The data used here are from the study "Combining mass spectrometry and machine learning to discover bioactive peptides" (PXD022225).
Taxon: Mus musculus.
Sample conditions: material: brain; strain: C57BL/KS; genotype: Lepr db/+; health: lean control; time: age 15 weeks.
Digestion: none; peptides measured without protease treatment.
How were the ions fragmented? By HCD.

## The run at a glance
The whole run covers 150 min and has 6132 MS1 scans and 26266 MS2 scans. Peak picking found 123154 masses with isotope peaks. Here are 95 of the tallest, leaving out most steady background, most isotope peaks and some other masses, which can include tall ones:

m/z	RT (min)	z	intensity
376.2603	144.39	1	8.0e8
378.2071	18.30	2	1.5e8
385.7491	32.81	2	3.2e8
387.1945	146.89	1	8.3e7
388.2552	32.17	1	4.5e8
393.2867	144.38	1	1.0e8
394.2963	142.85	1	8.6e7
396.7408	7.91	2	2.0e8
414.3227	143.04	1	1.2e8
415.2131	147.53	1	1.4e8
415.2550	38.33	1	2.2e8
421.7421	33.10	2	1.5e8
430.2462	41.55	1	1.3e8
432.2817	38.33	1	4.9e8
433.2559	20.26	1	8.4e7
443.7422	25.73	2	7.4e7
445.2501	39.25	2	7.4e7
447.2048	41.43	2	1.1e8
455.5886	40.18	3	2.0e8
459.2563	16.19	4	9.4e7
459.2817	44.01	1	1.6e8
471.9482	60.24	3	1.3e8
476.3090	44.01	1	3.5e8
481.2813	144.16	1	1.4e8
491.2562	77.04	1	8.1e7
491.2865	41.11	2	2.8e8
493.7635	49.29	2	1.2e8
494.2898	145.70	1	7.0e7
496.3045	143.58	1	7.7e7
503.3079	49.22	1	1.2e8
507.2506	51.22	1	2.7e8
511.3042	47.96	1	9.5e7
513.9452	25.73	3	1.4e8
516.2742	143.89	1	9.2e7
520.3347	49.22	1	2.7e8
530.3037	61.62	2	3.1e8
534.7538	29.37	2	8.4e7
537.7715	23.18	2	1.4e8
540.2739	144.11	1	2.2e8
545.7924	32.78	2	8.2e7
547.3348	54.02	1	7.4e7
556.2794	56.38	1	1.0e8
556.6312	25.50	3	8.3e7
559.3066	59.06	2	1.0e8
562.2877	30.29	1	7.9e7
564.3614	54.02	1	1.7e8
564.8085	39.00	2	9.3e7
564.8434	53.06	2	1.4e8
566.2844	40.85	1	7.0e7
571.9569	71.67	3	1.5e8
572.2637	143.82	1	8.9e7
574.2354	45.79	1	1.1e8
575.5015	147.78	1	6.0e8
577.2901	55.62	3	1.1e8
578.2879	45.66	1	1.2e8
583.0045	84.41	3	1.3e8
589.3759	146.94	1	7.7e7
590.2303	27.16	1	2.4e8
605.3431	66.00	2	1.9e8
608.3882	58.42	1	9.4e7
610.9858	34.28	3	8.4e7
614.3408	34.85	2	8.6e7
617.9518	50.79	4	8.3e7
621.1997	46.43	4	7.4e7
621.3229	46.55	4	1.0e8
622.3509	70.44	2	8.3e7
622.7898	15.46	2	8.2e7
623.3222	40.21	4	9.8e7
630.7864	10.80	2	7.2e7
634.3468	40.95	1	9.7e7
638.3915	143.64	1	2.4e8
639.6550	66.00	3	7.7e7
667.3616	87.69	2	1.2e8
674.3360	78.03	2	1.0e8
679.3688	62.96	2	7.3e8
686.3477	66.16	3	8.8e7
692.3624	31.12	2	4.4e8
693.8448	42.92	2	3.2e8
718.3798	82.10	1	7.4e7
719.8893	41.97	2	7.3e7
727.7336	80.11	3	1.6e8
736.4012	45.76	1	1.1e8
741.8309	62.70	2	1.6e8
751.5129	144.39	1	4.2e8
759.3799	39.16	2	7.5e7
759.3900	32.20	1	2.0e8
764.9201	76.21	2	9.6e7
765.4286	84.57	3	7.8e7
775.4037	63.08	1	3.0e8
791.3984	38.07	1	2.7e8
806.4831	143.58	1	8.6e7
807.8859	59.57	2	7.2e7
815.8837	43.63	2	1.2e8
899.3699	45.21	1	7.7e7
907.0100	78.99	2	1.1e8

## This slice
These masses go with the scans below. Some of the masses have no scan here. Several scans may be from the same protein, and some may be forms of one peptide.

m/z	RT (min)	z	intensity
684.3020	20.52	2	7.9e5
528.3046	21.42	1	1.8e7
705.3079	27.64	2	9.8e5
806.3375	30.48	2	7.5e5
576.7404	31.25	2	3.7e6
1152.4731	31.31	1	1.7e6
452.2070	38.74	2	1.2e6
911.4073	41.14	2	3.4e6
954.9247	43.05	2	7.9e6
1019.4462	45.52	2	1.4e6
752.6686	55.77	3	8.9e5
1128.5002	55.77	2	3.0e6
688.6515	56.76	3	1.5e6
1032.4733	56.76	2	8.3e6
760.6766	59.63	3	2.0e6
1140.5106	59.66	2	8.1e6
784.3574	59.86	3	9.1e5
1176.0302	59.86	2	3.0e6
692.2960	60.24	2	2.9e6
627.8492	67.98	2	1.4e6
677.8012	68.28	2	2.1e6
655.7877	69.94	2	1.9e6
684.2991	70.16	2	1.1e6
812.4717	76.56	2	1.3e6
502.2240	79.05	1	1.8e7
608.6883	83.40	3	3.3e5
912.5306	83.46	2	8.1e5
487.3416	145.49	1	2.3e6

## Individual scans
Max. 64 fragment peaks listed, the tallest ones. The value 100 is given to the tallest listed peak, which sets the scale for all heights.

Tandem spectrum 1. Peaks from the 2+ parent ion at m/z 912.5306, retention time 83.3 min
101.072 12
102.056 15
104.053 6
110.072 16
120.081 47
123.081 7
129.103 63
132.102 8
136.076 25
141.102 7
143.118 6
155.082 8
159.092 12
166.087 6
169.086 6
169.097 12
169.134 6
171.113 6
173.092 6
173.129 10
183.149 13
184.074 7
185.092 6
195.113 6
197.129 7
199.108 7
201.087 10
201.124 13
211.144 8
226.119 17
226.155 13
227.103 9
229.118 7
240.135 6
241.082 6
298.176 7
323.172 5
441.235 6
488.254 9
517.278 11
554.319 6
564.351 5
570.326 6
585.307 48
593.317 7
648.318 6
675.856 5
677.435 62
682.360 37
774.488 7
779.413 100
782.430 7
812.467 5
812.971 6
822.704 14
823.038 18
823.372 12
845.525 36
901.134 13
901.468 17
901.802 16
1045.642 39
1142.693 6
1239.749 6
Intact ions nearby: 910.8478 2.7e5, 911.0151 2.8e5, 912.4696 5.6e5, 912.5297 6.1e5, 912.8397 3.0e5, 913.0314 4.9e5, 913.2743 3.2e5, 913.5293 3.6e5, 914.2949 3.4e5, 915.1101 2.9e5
Peptide: SLPAPKGPALLPPPPQML (prob. 0.90)
From: Papillary Renal Cell carcinoma (Translocation-associated) (Prcc, Q9EQC8)
Fragment ions: 101.072 imm(Q), 104.053 imm(M), 132.102 y1, 173.129 a2, 201.124 b2, 226.119 internal GPA, 298.176 b3, 323.172 internal PPQ, 488.254 y4, 517.278 internal PPPPQ, 564.351 internal PKGPAL, 585.307 y5, 648.318 internal PPPPQM, 682.360 y6, 779.413 y7, 812.467 y16^2, 812.971 y16^2 isotope, 1045.642 b11, 1142.693 b12, 1239.749 b13

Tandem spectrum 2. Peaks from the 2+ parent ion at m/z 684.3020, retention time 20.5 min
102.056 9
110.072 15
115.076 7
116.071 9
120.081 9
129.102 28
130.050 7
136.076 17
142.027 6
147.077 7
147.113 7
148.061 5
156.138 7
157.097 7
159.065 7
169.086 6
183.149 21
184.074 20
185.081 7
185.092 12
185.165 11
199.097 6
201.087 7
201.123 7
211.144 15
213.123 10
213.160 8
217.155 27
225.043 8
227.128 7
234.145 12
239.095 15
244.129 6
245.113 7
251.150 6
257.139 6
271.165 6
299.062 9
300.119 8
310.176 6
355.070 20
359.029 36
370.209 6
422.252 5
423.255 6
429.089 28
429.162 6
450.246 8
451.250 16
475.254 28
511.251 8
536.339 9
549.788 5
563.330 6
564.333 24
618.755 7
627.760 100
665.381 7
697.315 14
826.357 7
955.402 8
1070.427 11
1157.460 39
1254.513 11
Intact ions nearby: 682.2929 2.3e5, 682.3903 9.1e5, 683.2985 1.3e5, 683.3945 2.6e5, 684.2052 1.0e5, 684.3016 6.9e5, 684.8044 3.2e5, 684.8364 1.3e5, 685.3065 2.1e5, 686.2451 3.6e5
Peptide: LPSDEEGENYSK (prob. 0.99)
From: Proenkephalin-A (Penk, P22005)
Fragment ions: 102.056 imm(E), 129.102 y1-H2O, 136.076 imm(Y), 147.113 y1, 183.149 a2, 211.144 b2, 234.145 y2, 300.119 internal PSD, 429.162 internal PSDE, 511.251 y4, 618.755 y11-H2O^2, 627.760 y11^2, 697.315 y6, 826.357 y7, 955.402 y8, 1070.427 y9, 1157.460 y10, 1254.513 y11

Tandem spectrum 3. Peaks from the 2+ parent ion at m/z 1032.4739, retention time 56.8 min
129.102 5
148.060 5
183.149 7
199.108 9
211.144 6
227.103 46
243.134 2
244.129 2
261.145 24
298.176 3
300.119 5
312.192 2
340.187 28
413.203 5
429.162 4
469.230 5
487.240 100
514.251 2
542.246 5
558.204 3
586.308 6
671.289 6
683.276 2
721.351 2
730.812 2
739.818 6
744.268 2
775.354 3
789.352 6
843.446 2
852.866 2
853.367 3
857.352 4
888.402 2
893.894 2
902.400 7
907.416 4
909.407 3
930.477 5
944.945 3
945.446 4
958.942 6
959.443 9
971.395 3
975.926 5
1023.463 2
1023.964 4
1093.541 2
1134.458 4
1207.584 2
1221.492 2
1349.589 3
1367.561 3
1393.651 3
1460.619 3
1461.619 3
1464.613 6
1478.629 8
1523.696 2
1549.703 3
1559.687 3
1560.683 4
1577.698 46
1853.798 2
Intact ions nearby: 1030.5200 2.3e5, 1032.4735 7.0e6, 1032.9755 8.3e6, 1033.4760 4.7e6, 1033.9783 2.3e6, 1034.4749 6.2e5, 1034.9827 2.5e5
Relative to scan 2, this peptide measures about 696.34 Da heavier. The peaks in common include scan 2's b2. Moved by the same mass: that scan's y1 to 843.446 (y7 here), y2 to 930.477 (y8 here), y4 to 1207.584 (y10 here), y6 to 1393.651 (y12 here), y10 to 1853.798 (y16 here).
Peptide: LPSDEEGENYSKEVPEIE (prob. 0.99)
From: Proenkephalin-A (Penk, P22005)
Fragment ions: 148.060 y1, 183.149 a2, 199.108 internal PE-CO, 211.144 b2, 227.103 internal PE, 243.134 y2-H2O, 261.145 y2, 298.176 b3, 300.119 internal PSD, 340.187 internal PEI, 413.203 b4, 429.162 internal PSDE, 469.230 y4-H2O, 487.240 y4, 514.251 a5, 542.246 b5, 558.204 internal PSDEE, 586.308 y5, 671.289 b6, 730.812 b13-H2O^2, 739.818 b13^2, 789.352 b14^2, 843.446 y7, 857.352 b8, 893.894 b16-NH3^2, 902.400 b16^2, 930.477 y8, 958.942 b17^2, 959.443 b17^2 isotope, 971.395 b9, 975.926 y17^2, 1023.463 precursor-H2O^2, 1023.964 precursor-NH3^2, 1093.541 y9, 1134.458 b10, 1207.584 y10, 1221.492 b11, 1349.589 b12, 1393.651 y12, 1460.619 b13-H2O, 1461.619 b13-H2O isotope, 1478.629 b13, 1549.703 a14, 1559.687 b14-H2O, 1560.683 b14-NH3, 1577.698 b14, 1853.798 y16

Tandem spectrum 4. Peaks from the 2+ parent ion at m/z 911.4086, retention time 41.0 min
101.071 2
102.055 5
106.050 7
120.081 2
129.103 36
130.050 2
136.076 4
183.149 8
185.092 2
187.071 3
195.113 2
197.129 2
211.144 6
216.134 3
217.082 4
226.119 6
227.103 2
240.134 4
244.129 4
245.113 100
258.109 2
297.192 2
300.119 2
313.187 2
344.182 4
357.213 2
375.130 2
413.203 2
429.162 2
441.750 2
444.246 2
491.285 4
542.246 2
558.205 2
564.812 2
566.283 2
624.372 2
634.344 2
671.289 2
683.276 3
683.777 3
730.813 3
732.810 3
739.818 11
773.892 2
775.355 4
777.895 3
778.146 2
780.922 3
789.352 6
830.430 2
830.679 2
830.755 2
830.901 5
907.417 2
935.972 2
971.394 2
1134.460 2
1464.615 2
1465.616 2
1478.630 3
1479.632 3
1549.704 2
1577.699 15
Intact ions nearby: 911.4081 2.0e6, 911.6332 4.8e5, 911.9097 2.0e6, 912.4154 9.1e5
Compared with scan 3, this peptide measures about 242.13 Da lighter. Recurring here: that scan's b5, b6, b9, b10, b13, b13^2, b14 and b14^2. Shifted by that mass: scan 3's y4 to 245.113 (y2 here), y5 to 344.182 (y3 here).
Peptide: LPSDEEGENYSKEVPE (prob. 0.99)
From: Proenkephalin-A (Penk, P22005)
Fragment ions: 102.055 imm(E), 130.050 y1-H2O, 136.076 imm(Y), 183.149 a2, 185.092 internal PS, 187.071 internal EG, 197.129 internal VP, 211.144 b2, 216.134 internal SK, 227.103 y2-H2O, 245.113 y2, 300.119 internal PSD, 344.182 y3, 357.213 internal KEV, 413.203 b4, 429.162 internal PSDE, 444.246 internal SKEV, 542.246 b5, 558.205 internal PSDEE, 671.289 b6, 730.813 b13-H2O^2, 739.818 b13^2, 789.352 b14^2, 971.394 b9, 1134.460 b10, 1478.630 b13, 1479.632 b13 isotope, 1549.704 a14, 1577.699 b14

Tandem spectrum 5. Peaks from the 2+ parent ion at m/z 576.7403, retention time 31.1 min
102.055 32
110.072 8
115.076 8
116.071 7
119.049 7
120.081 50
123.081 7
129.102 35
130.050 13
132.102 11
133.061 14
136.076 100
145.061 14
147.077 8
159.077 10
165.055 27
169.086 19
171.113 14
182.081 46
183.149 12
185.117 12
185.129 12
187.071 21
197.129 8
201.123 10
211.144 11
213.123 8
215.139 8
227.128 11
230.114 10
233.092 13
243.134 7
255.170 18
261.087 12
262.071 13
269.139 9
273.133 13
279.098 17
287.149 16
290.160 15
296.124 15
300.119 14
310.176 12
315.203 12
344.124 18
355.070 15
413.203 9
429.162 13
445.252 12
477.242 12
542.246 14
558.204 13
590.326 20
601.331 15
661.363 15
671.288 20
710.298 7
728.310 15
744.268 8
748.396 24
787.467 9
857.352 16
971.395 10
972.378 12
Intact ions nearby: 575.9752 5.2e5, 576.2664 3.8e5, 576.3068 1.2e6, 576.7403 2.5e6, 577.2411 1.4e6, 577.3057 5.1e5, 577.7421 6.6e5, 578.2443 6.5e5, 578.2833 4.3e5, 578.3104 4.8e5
Against scan 4, this peptide measures about 669.34 Da lighter. Recurring here: scan 4's b2, b4, b5, b6 and b9.
Peptide: LPSDEEGENY (prob. 0.99)
From: Proenkephalin-A (Penk, P22005)
Fragment ions: 102.055 imm(E), 136.076 imm(Y), 182.081 y1, 183.149 a2, 211.144 b2, 279.098 y2-NH3, 296.124 y2, 300.119 internal PSD, 413.203 b4, 429.162 internal PSDE, 542.246 b5, 558.204 internal PSDEE, 671.288 b6, 710.298 b7-H2O, 728.310 b7, 857.352 b8, 971.395 b9

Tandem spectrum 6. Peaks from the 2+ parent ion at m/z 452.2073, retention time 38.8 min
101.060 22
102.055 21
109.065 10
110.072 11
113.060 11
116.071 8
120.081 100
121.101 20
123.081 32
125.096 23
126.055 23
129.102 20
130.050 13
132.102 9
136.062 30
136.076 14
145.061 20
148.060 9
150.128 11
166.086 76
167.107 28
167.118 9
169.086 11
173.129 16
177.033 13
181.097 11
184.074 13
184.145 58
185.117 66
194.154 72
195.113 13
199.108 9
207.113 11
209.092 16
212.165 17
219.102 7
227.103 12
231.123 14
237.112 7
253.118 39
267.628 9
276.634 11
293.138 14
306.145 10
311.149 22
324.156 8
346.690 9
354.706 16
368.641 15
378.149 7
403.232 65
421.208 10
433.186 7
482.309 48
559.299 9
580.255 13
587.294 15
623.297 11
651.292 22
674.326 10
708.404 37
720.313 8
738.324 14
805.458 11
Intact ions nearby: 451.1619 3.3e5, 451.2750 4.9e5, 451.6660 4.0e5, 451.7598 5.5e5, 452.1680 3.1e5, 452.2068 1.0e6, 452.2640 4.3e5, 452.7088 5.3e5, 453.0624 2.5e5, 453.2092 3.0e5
Peptide: ERM[+15.9949]FASF (prob. 0.65)
Fragment ions: 102.055 a1, 120.081 imm(F), 166.086 y1, 253.118 y2, 306.145 y3-H2O, 324.156 y3, 433.186 b3, 580.255 b4, 587.294 b5-CH4SO, 623.297 a5, 651.292 b5, 674.326 b6-CH4SO, 720.313 b6-H2O, 738.324 b6

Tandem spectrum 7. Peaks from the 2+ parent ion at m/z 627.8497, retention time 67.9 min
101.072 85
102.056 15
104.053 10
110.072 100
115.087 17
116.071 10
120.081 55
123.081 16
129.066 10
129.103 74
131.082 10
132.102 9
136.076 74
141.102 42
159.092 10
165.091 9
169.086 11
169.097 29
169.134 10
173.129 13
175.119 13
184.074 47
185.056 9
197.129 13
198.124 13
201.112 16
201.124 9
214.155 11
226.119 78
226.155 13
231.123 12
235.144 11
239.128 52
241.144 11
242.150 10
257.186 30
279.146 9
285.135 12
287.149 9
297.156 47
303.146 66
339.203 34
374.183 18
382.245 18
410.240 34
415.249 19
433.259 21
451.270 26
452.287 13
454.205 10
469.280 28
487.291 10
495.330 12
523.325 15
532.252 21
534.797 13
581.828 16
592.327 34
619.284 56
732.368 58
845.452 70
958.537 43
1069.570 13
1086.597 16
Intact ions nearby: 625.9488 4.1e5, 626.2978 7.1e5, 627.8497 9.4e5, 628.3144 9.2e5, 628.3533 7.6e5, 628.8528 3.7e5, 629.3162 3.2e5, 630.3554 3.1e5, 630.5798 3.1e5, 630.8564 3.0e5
Peptide: APQILLSGTAHF (prob. 0.99)
From: Calsyntenin-3 (Clstn3, Q99JH7)
Fragment ions: 101.072 imm(Q), 110.072 imm(H), 120.081 imm(F), 141.102 a2, 169.097 b2, 173.129 internal LS-CO, 198.124 internal PQ-CO, 201.124 internal LS, 214.155 internal QI-CO, 226.119 internal PQ, 242.150 internal QI, 279.146 b3-H2O, 285.135 y2-H2O, 297.156 b3, 303.146 y2, 339.203 internal PQI, 374.183 y3, 382.245 a4, 410.240 b4, 452.287 internal PQIL, 495.330 a5, 523.325 b5, 532.252 y5, 534.797 y10-H2O^2, 592.327 y11^2, 619.284 y6, 732.368 y7, 845.452 y8, 958.537 y9, 1069.570 y10-NH3, 1086.597 y10

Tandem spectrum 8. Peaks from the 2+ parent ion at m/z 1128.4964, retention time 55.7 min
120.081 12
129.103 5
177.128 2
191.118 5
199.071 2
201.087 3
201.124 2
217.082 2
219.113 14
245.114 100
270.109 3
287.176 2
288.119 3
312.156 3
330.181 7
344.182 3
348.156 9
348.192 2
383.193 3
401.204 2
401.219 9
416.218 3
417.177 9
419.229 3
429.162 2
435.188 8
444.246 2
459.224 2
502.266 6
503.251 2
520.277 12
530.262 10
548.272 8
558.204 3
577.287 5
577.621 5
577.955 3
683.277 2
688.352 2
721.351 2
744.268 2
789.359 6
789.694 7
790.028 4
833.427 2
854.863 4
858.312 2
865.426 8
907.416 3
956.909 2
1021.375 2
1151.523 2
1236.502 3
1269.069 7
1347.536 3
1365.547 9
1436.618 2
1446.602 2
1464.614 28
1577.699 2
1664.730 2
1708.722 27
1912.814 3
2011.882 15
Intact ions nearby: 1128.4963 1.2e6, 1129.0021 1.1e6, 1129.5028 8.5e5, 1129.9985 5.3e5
Compared with scan 4, this peptide measures about 434.18 Da heavier. Shared peaks include scan 4's y2 and y3. Moved by the same mass, divided by the ion's charge: that scan's b13 to 1912.814 (b17 here), b13^2 to 956.909 (b17^2 here), b14 to 2011.882 (b18 here).
Peptide: FAESLPSDEEGENYSKEVPE (prob. 0.90)
From: Proenkephalin-A (Penk, P22005)
Fragment ions: 120.081 imm(F), 191.118 a2, 199.071 internal ES-H2O, 201.087 internal AE, 201.124 internal SL, 217.082 internal ES, 219.113 b2, 245.114 y2, 270.109 internal AES-H2O, 288.119 internal AES, 344.182 y3, 348.156 b3, 401.204 internal AESL, 417.177 b4-H2O, 429.162 internal PSDE, 435.188 b4, 444.246 internal SKEV, 520.277 a5, 530.262 b5-H2O, 548.272 b5, 558.204 internal PSDEE, 688.352 y6, 854.863 y15^2, 956.909 b17^2, 1151.523 y10, 1708.722 y15, 1912.814 b17, 2011.882 b18

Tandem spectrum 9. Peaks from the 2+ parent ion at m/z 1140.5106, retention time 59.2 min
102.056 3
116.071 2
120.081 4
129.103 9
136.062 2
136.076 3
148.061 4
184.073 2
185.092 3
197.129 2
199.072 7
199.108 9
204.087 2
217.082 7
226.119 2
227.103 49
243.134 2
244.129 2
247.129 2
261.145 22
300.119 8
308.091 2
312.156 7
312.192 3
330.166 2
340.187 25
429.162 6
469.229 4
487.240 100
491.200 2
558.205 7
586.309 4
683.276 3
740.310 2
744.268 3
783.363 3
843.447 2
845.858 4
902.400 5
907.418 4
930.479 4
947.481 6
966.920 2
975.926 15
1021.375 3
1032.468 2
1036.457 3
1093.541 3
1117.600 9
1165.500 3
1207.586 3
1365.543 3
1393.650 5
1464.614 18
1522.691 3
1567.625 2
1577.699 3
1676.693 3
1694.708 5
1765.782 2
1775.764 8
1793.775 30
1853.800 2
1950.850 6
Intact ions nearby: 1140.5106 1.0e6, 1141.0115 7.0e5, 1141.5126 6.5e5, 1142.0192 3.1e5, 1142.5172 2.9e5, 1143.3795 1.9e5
Against scan 3, this peptide measures about 216.07 Da heavier. The peaks in common include scan 3's y5, y7, y8, y9, y10, y12, y16 and y17^2. Shifted by that mass: scan 3's b13 to 1694.708 (b15 here), b14 to 1793.775 (b16 here).
Peptide: ESLPSDEEGENYSKEVPEIE (prob. 0.99)
From: Proenkephalin-A (Penk, P22005)
Fragment ions: 102.056 a1, 136.076 imm(Y), 148.061 y1, 185.092 internal PS, 197.129 internal VP, 199.072 b2-H2O, 199.108 internal PE-CO, 217.082 b2, 227.103 internal PE, 243.134 y2-H2O, 261.145 y2, 300.119 internal PSD, 312.156 b3-H2O, 330.166 b3, 340.187 internal PEI, 429.162 internal PSDE, 469.229 y4-H2O, 487.240 y4, 558.205 internal PSDEE, 586.309 y5, 740.310 b7-H2O, 843.447 y7, 930.479 y8, 966.920 y17-H2O^2, 975.926 y17^2, 1032.468 y18^2, 1093.541 y9, 1207.586 y10, 1393.650 y12, 1522.691 y13, 1676.693 b15-H2O, 1694.708 b15, 1765.782 a16, 1775.764 b16-H2O, 1793.775 b16, 1853.800 y16, 1950.850 y17

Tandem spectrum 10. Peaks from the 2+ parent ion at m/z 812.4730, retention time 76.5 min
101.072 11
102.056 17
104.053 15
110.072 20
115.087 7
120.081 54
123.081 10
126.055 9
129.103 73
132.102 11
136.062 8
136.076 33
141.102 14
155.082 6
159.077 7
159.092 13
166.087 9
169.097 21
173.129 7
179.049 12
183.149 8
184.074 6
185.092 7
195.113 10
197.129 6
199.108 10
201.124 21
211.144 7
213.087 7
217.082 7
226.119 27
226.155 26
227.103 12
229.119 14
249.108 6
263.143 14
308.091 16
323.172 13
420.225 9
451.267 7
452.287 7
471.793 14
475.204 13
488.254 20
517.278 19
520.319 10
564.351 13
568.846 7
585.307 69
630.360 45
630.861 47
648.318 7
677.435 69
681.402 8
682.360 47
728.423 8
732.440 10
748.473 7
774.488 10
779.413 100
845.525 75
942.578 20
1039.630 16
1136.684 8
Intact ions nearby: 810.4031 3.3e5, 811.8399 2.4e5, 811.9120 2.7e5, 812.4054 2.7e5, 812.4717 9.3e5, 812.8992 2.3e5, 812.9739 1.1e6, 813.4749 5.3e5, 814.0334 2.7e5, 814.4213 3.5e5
Compared with scan 1, the neutral mass is about 200.12 Da lighter. Shared peaks include that scan's y1, y4, y5, y6 and y7. Shifted by that mass: that scan's b11 to 845.525 (b9 here), b12 to 942.578 (b10 here), b13 to 1039.630 (b11 here).
Peptide: PAPKGPALLPPPPQML (prob. 0.99)
From: Papillary Renal Cell carcinoma (Translocation-associated) (Prcc, Q9EQC8)
Fragment ions: 101.072 imm(Q), 104.053 imm(M), 132.102 y1, 141.102 a2, 169.097 b2, 226.119 internal GPA, 263.143 y2, 323.172 internal PPQ, 420.225 internal PPPQ, 451.267 b5, 471.793 b10^2, 488.254 y4, 517.278 internal PPPPQ, 520.319 b11^2, 564.351 internal PKGPAL, 568.846 b12^2, 585.307 y5, 648.318 internal PPPPQM, 681.402 b14^2, 682.360 y6, 728.423 y14^2, 732.440 b8, 779.413 y7, 845.525 b9, 942.578 b10, 1039.630 b11, 1136.684 b12

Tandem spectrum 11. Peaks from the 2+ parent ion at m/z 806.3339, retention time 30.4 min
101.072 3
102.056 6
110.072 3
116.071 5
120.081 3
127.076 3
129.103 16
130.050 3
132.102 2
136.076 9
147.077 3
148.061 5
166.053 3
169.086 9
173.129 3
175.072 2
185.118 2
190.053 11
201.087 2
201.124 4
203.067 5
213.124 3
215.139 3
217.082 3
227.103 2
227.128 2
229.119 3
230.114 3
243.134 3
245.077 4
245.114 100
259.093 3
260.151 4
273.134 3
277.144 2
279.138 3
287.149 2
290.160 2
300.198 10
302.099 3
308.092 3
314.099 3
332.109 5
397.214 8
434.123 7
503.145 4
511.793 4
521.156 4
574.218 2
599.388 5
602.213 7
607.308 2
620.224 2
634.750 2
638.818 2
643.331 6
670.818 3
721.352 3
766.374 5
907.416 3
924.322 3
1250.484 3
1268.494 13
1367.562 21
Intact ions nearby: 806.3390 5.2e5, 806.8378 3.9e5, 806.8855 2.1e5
Against scan 4, this peptide measures about 210.15 Da lighter. The peaks in common include scan 4's y2. Moved by the same mass, divided by the ion's charge: scan 4's b10 to 924.322 (b8 here), b13 to 1268.494 (b11 here), b13^2 to 634.750 (b11^2 here), b14 to 1367.562 (b12 here).
Peptide: SDEEGENYSKEVPE (prob. 0.90)
From: Proenkephalin-A (Penk, P22005)
Fragment ions: 102.056 imm(E), 130.050 y1-H2O, 136.076 imm(Y), 148.061 y1, 175.072 a2, 201.124 internal EV-CO, 203.067 b2, 217.082 internal DE-CO, 227.103 y2-H2O, 229.119 internal EV, 245.077 internal DE, 245.114 y2, 259.093 internal EE, 314.099 b3-H2O, 332.109 b3, 634.750 b11^2, 924.322 b8, 1250.484 b11-H2O, 1268.494 b11, 1367.562 b12

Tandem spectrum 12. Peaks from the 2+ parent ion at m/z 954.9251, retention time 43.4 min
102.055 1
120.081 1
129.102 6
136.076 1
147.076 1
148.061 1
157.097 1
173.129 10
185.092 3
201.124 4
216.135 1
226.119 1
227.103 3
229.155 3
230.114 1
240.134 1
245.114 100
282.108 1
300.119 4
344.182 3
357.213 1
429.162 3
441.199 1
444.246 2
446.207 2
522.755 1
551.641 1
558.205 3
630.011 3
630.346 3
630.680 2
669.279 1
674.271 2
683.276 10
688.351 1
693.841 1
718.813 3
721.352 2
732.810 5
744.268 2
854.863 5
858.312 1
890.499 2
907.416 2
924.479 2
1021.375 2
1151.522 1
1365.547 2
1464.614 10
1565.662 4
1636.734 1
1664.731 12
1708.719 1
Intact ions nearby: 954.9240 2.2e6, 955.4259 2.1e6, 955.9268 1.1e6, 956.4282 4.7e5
Compared with scan 4, the neutral mass is about 87.03 Da heavier. Shared peaks include scan 4's y2 and y3. Moved by the same mass: that scan's b13 to 1565.662 (b14 here), b14 to 1664.731 (b15 here).
Peptide: SLPSDEEGENYSKEVPE (prob. 0.90)
From: Proenkephalin-A (Penk, P22005)
Fragment ions: 102.055 imm(E), 136.076 imm(Y), 148.061 y1, 157.097 internal PS-CO, 173.129 a2, 185.092 internal PS, 201.124 b2, 216.135 internal SK, 227.103 y2-H2O, 245.114 y2, 282.108 internal PSD-H2O, 300.119 internal PSD, 344.182 y3, 357.213 internal KEV, 429.162 internal PSDE, 444.246 internal SKEV, 558.205 internal PSDEE, 688.351 y6, 718.813 b13^2, 854.863 y15^2, 1151.522 y10, 1565.662 b14, 1636.734 a15, 1664.731 b15, 1708.719 y15

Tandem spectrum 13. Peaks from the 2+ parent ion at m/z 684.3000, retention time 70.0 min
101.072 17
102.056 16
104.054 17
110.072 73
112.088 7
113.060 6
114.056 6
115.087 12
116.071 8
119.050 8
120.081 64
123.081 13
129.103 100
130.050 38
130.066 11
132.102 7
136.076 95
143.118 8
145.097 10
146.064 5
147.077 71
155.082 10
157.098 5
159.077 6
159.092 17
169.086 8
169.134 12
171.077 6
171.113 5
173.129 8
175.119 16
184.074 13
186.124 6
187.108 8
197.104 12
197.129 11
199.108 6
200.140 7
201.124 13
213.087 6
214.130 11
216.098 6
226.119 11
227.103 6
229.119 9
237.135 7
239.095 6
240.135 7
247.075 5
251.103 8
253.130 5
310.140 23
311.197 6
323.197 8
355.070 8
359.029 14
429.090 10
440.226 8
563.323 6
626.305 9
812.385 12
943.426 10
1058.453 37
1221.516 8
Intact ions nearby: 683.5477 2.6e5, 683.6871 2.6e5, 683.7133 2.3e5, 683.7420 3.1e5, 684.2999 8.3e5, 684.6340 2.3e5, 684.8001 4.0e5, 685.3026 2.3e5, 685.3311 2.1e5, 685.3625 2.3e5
Peptide: GRPEWWMDYQ (prob. 0.99)
From: Proenkephalin-A (Penk, P22005)
Fragment ions: 101.072 imm(Q), 102.056 imm(E), 104.054 imm(M), 112.088 imm(R-NH3), 130.050 y1-NH3, 136.076 imm(Y), 147.077 y1, 159.092 imm(W), 197.104 b2-NH3, 214.130 b2, 310.140 y2, 440.226 b4, 626.305 b5, 812.385 b6, 943.426 b7, 1058.453 b8, 1221.516 b9

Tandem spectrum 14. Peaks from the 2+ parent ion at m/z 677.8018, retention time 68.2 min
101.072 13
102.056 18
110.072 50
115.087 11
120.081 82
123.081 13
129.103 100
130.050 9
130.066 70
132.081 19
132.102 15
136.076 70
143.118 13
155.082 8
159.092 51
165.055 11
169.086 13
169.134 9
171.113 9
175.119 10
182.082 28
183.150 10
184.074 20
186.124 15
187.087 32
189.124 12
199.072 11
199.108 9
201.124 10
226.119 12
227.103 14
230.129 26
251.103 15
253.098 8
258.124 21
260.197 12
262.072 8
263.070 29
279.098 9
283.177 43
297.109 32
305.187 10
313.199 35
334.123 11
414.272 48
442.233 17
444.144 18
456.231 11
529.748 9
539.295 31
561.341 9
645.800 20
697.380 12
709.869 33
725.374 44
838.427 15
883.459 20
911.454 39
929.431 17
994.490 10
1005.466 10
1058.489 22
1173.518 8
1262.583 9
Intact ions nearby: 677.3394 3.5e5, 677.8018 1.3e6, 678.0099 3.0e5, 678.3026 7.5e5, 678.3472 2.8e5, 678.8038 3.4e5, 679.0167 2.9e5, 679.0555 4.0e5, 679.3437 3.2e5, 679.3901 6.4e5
Peptide: VGRPEWWM[+15.9949]DY (prob. 0.99)
From: Proenkephalin-A (Penk, P22005)
Fragment ions: 102.056 imm(E), 129.103 a2, 136.076 imm(Y), 159.092 imm(W), 182.082 y1, 279.098 y2-H2O, 297.109 y2, 313.199 b3, 444.144 y3, 456.231 b7^2, 529.748 b8^2, 539.295 b5, 645.800 precursor-CH4SO^2, 697.380 a6, 725.374 b6, 883.459 a7, 911.454 b7, 994.490 b8-CH4SO, 1058.489 b8, 1173.518 b9

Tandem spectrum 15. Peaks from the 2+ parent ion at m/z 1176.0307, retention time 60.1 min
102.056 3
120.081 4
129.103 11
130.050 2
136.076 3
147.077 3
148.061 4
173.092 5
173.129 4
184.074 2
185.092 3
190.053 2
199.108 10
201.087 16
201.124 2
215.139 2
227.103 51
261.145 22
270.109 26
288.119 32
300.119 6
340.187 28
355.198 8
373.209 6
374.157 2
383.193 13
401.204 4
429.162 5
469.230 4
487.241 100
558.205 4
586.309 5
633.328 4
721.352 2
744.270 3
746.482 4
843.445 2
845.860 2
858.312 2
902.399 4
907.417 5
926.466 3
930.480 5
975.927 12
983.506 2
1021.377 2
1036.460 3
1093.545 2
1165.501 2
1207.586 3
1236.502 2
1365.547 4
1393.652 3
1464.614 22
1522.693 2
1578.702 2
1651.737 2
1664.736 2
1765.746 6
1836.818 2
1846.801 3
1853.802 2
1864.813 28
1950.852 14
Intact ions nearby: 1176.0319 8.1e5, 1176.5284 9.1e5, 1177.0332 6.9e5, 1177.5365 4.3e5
Against scan 9, the neutral mass is about 71.04 Da heavier. Recurring here: scan 9's y8, y9, y10, y12, y13, y16, y17 and y17^2. Shifted by that mass: that scan's b2 to 288.119 (b3 here), b3 to 401.204 (b4 here), b15 to 1765.746 (b16 here), b16 to 1864.813 (b17 here).
Peptide: AESLPSDEEGENYSKEVPEIE (prob. 0.99)
From: Proenkephalin-A (Penk, P22005)
Fragment ions: 102.056 imm(E), 130.050 y1-H2O, 136.076 imm(Y), 148.061 y1, 173.092 a2, 173.129 internal SL-CO, 185.092 internal PS, 199.108 internal PE-CO, 201.087 b2, 201.124 internal SL, 227.103 internal PE, 261.145 y2, 270.109 b3-H2O, 288.119 b3, 300.119 internal PSD, 340.187 internal PEI, 373.209 a4, 383.193 b4-H2O, 401.204 b4, 429.162 internal PSDE, 469.230 y4-H2O, 487.241 y4, 558.205 internal PSDEE, 586.309 y5, 843.445 y7, 930.480 y8, 975.927 y17^2, 1093.545 y9, 1207.586 y10, 1393.652 y12, 1522.693 y13, 1651.737 y14, 1765.746 b16, 1836.818 a17, 1846.801 b17-H2O, 1853.802 y16, 1864.813 b17, 1950.852 y17

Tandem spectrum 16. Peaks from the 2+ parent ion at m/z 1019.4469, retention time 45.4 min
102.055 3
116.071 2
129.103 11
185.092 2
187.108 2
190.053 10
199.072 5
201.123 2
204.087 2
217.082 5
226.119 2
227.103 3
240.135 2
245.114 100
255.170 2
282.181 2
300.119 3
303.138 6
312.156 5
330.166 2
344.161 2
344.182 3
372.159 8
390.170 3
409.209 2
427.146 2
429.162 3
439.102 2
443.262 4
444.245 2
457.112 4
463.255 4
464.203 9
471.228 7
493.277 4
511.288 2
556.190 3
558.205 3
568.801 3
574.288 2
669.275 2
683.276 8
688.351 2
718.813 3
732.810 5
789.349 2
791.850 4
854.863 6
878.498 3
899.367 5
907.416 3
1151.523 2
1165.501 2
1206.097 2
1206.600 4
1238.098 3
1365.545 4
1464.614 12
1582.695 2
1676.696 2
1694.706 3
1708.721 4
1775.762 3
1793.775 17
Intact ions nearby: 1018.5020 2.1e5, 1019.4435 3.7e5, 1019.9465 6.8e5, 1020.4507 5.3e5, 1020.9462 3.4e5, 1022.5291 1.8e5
Against scan 12, this peptide measures about 129.04 Da heavier. Shared peaks include scan 12's y2, y3, y6, y10, y15 and y15^2. Moved by the same mass: scan 12's b2 to 330.166 (b3 here), b14 to 1694.706 (b15 here), b15 to 1793.775 (b16 here).
Peptide: ESLPSDEEGENYSKEVPE (prob. 0.90)
From: Proenkephalin-A (Penk, P22005)
Fragment ions: 102.055 a1, 185.092 internal PS, 199.072 b2-H2O, 201.123 internal SL, 217.082 b2, 227.103 y2-H2O, 245.114 y2, 300.119 internal PSD, 312.156 b3-H2O, 330.166 b3, 344.182 y3, 409.209 b4-H2O, 429.162 internal PSDE, 444.245 internal SKEV, 558.205 internal PSDEE, 688.351 y6, 854.863 y15^2, 1151.523 y10, 1676.696 b15-H2O, 1694.706 b15, 1708.721 y15, 1775.762 b16-H2O, 1793.775 b16

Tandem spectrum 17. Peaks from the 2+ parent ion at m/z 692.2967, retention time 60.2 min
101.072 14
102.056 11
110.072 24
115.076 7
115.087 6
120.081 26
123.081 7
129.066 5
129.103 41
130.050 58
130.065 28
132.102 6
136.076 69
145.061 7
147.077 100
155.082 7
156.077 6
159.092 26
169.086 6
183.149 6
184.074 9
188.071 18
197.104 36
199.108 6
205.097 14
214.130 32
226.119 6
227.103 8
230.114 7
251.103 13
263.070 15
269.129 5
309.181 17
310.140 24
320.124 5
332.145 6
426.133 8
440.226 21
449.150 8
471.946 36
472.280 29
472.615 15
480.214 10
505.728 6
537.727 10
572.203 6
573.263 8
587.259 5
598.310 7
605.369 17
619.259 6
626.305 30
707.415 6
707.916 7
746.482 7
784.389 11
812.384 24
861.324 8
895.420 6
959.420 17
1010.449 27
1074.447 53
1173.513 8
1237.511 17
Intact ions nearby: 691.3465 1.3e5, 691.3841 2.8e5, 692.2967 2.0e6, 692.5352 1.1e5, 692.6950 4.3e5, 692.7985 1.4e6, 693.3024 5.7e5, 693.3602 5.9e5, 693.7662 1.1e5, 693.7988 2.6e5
Relative to scan 13, this peptide measures about 15.99 Da heavier. Shared peaks include scan 13's b2, b4, b5, b6, y1 and y2. Shifted by that mass: that scan's b7 to 959.420, b8 to 1074.447, b9 to 1237.511.
Peptide: GRPEWWM[+15.9949]DYQ (prob. 0.99)
From: Proenkephalin-A (Penk, P22005)
Fragment ions: 101.072 imm(Q), 102.056 imm(E), 129.066 y1-H2O, 130.050 y1-NH3, 136.076 imm(Y), 147.077 y1, 159.092 imm(W), 197.104 b2-NH3, 199.108 internal PE-CO, 214.130 b2, 227.103 internal PE, 263.070 internal M[+15.9949]D, 310.140 y2, 426.133 internal M[+15.9949]DY, 440.226 b4, 449.150 internal WM[+15.9949]D, 480.214 b7^2, 537.727 b8^2, 572.203 y4, 598.310 a5, 619.259 b9^2, 626.305 b5, 784.389 a6, 812.384 b6, 861.324 internal PEWWM[+15.9949]D, 895.420 b7-CH4SO, 959.420 b7, 1010.449 b8-CH4SO, 1074.447 b8, 1173.513 b9-CH4SO, 1237.511 b9

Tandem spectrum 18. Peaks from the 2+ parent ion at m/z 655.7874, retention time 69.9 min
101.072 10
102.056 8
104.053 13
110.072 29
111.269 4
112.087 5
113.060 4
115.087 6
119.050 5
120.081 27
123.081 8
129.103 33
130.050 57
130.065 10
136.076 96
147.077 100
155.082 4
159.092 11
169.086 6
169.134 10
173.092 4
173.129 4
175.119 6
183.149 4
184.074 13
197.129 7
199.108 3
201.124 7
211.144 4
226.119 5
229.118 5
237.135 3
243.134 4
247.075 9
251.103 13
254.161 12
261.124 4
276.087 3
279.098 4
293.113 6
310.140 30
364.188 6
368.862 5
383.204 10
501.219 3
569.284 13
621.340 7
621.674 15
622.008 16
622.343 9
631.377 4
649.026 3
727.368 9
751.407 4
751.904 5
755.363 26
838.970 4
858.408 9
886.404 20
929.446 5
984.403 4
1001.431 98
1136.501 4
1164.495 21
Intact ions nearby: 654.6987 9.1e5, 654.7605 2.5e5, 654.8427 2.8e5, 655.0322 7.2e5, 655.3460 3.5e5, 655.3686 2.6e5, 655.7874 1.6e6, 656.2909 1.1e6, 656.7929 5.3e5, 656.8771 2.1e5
Against scan 13, this peptide measures about 57.03 Da lighter. Shared peaks include scan 13's y1 and y2. Moved by the same mass: scan 13's b4 to 383.204 (b3 here), b5 to 569.284 (b4 here), b6 to 755.363 (b5 here), b7 to 886.404 (b6 here), b8 to 1001.431 (b7 here).
Peptide: RPEWWMDYQ (prob. 0.99)
From: Proenkephalin-A (Penk, P22005)
Fragment ions: 101.072 imm(Q), 102.056 imm(E), 104.053 imm(M), 112.087 imm(R-NH3), 130.050 y1-NH3, 136.076 imm(Y), 147.077 y1, 159.092 imm(W), 237.135 b2-NH3, 247.075 internal MD, 251.103 internal DY-CO, 254.161 b2, 279.098 internal DY, 293.113 y2-NH3, 310.140 y2, 383.204 b3, 501.219 b7^2, 569.284 b4, 727.368 a5, 755.363 b5, 858.408 a6, 886.404 b6, 984.403 b7-NH3, 1001.431 b7, 1136.501 a8, 1164.495 b8

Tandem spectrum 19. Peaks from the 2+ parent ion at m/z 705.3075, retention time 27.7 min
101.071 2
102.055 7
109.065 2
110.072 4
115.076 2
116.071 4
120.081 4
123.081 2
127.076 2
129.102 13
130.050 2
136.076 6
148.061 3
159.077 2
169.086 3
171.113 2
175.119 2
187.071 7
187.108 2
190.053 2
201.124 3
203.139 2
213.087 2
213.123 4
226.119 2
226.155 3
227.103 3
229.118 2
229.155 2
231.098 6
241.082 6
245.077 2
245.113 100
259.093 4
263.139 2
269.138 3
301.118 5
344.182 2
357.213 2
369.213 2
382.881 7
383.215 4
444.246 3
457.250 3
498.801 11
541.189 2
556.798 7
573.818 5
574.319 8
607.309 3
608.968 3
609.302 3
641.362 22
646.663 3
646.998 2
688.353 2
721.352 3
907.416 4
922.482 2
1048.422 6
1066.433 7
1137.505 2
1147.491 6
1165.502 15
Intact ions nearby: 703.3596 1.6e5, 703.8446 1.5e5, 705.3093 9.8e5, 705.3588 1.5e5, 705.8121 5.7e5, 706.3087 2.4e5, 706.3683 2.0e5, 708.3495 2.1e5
Relative to scan 11, this peptide measures about 202.05 Da lighter. The peaks in common include scan 11's y1 and y2. Moved by the same mass: scan 11's b11 to 1066.433 (b9 here), b12 to 1165.502 (b10 here).
Peptide: EEGENYSKEVPE (prob. 0.90)
From: Proenkephalin-A (Penk, P22005)
Fragment ions: 102.055 a1, 130.050 y1-H2O, 136.076 imm(Y), 148.061 y1, 159.077 internal EG-CO, 187.071 internal EG, 201.124 internal EV-CO, 227.103 y2-H2O, 229.118 internal EV, 231.098 a2, 241.082 b2-H2O, 245.113 y2, 259.093 b2, 344.182 y3, 357.213 internal KEV, 444.246 internal SKEV, 541.189 b5-H2O, 688.353 y6, 1048.422 b9-H2O, 1066.433 b9, 1137.505 a10, 1147.491 b10-H2O, 1165.502 b10

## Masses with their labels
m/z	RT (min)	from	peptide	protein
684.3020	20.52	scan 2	LPSDEEGENYSK	Penk
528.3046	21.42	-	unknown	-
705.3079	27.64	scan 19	EEGENYSKEVPE	Penk
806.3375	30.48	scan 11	SDEEGENYSKEVPE	Penk
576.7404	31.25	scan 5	LPSDEEGENY	Penk
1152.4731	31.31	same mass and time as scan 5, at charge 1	LPSDEEGENY	Penk
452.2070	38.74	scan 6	ERM[+15.9949]FASF (uncertain)	-
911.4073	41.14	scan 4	LPSDEEGENYSKEVPE	Penk
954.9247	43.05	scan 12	SLPSDEEGENYSKEVPE	Penk
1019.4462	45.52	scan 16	ESLPSDEEGENYSKEVPE	Penk
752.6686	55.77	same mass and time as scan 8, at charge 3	FAESLPSDEEGENYSKEVPE	Penk
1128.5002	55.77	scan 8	FAESLPSDEEGENYSKEVPE	Penk
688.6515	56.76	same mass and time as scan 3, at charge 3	LPSDEEGENYSKEVPEIE	Penk
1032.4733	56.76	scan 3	LPSDEEGENYSKEVPEIE	Penk
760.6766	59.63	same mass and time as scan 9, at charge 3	ESLPSDEEGENYSKEVPEIE	Penk
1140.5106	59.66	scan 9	ESLPSDEEGENYSKEVPEIE	Penk
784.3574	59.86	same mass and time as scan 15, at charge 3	AESLPSDEEGENYSKEVPEIE	Penk
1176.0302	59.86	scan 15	AESLPSDEEGENYSKEVPEIE	Penk
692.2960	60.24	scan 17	GRPEWWM[+15.9949]DYQ	Penk
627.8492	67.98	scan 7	APQILLSGTAHF	Clstn3
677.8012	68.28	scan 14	VGRPEWWM[+15.9949]DY	Penk
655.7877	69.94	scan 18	RPEWWMDYQ	Penk
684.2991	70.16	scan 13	GRPEWWMDYQ	Penk
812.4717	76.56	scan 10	PAPKGPALLPPPPQML	Prcc
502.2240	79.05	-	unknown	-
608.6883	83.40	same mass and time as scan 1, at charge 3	SLPAPKGPALLPPPPQML	Prcc
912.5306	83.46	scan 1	SLPAPKGPALLPPPPQML	Prcc
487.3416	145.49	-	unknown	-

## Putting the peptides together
- Scans 1 and 10: 2 peptides of Papillary Renal Cell carcinoma (Translocation-associated) (Prcc, Q9EQC8). These scans cover residues 43-60 of its 491 residues.
- Scans 2, 3, 4, 5, 8, 9, 11, 12, 13, 14, 15, 16, 17, 18 and 19: 14 peptides of Proenkephalin-A (Penk, P22005). These scans cover residues 218-228 and 238-259 of its 268 residues.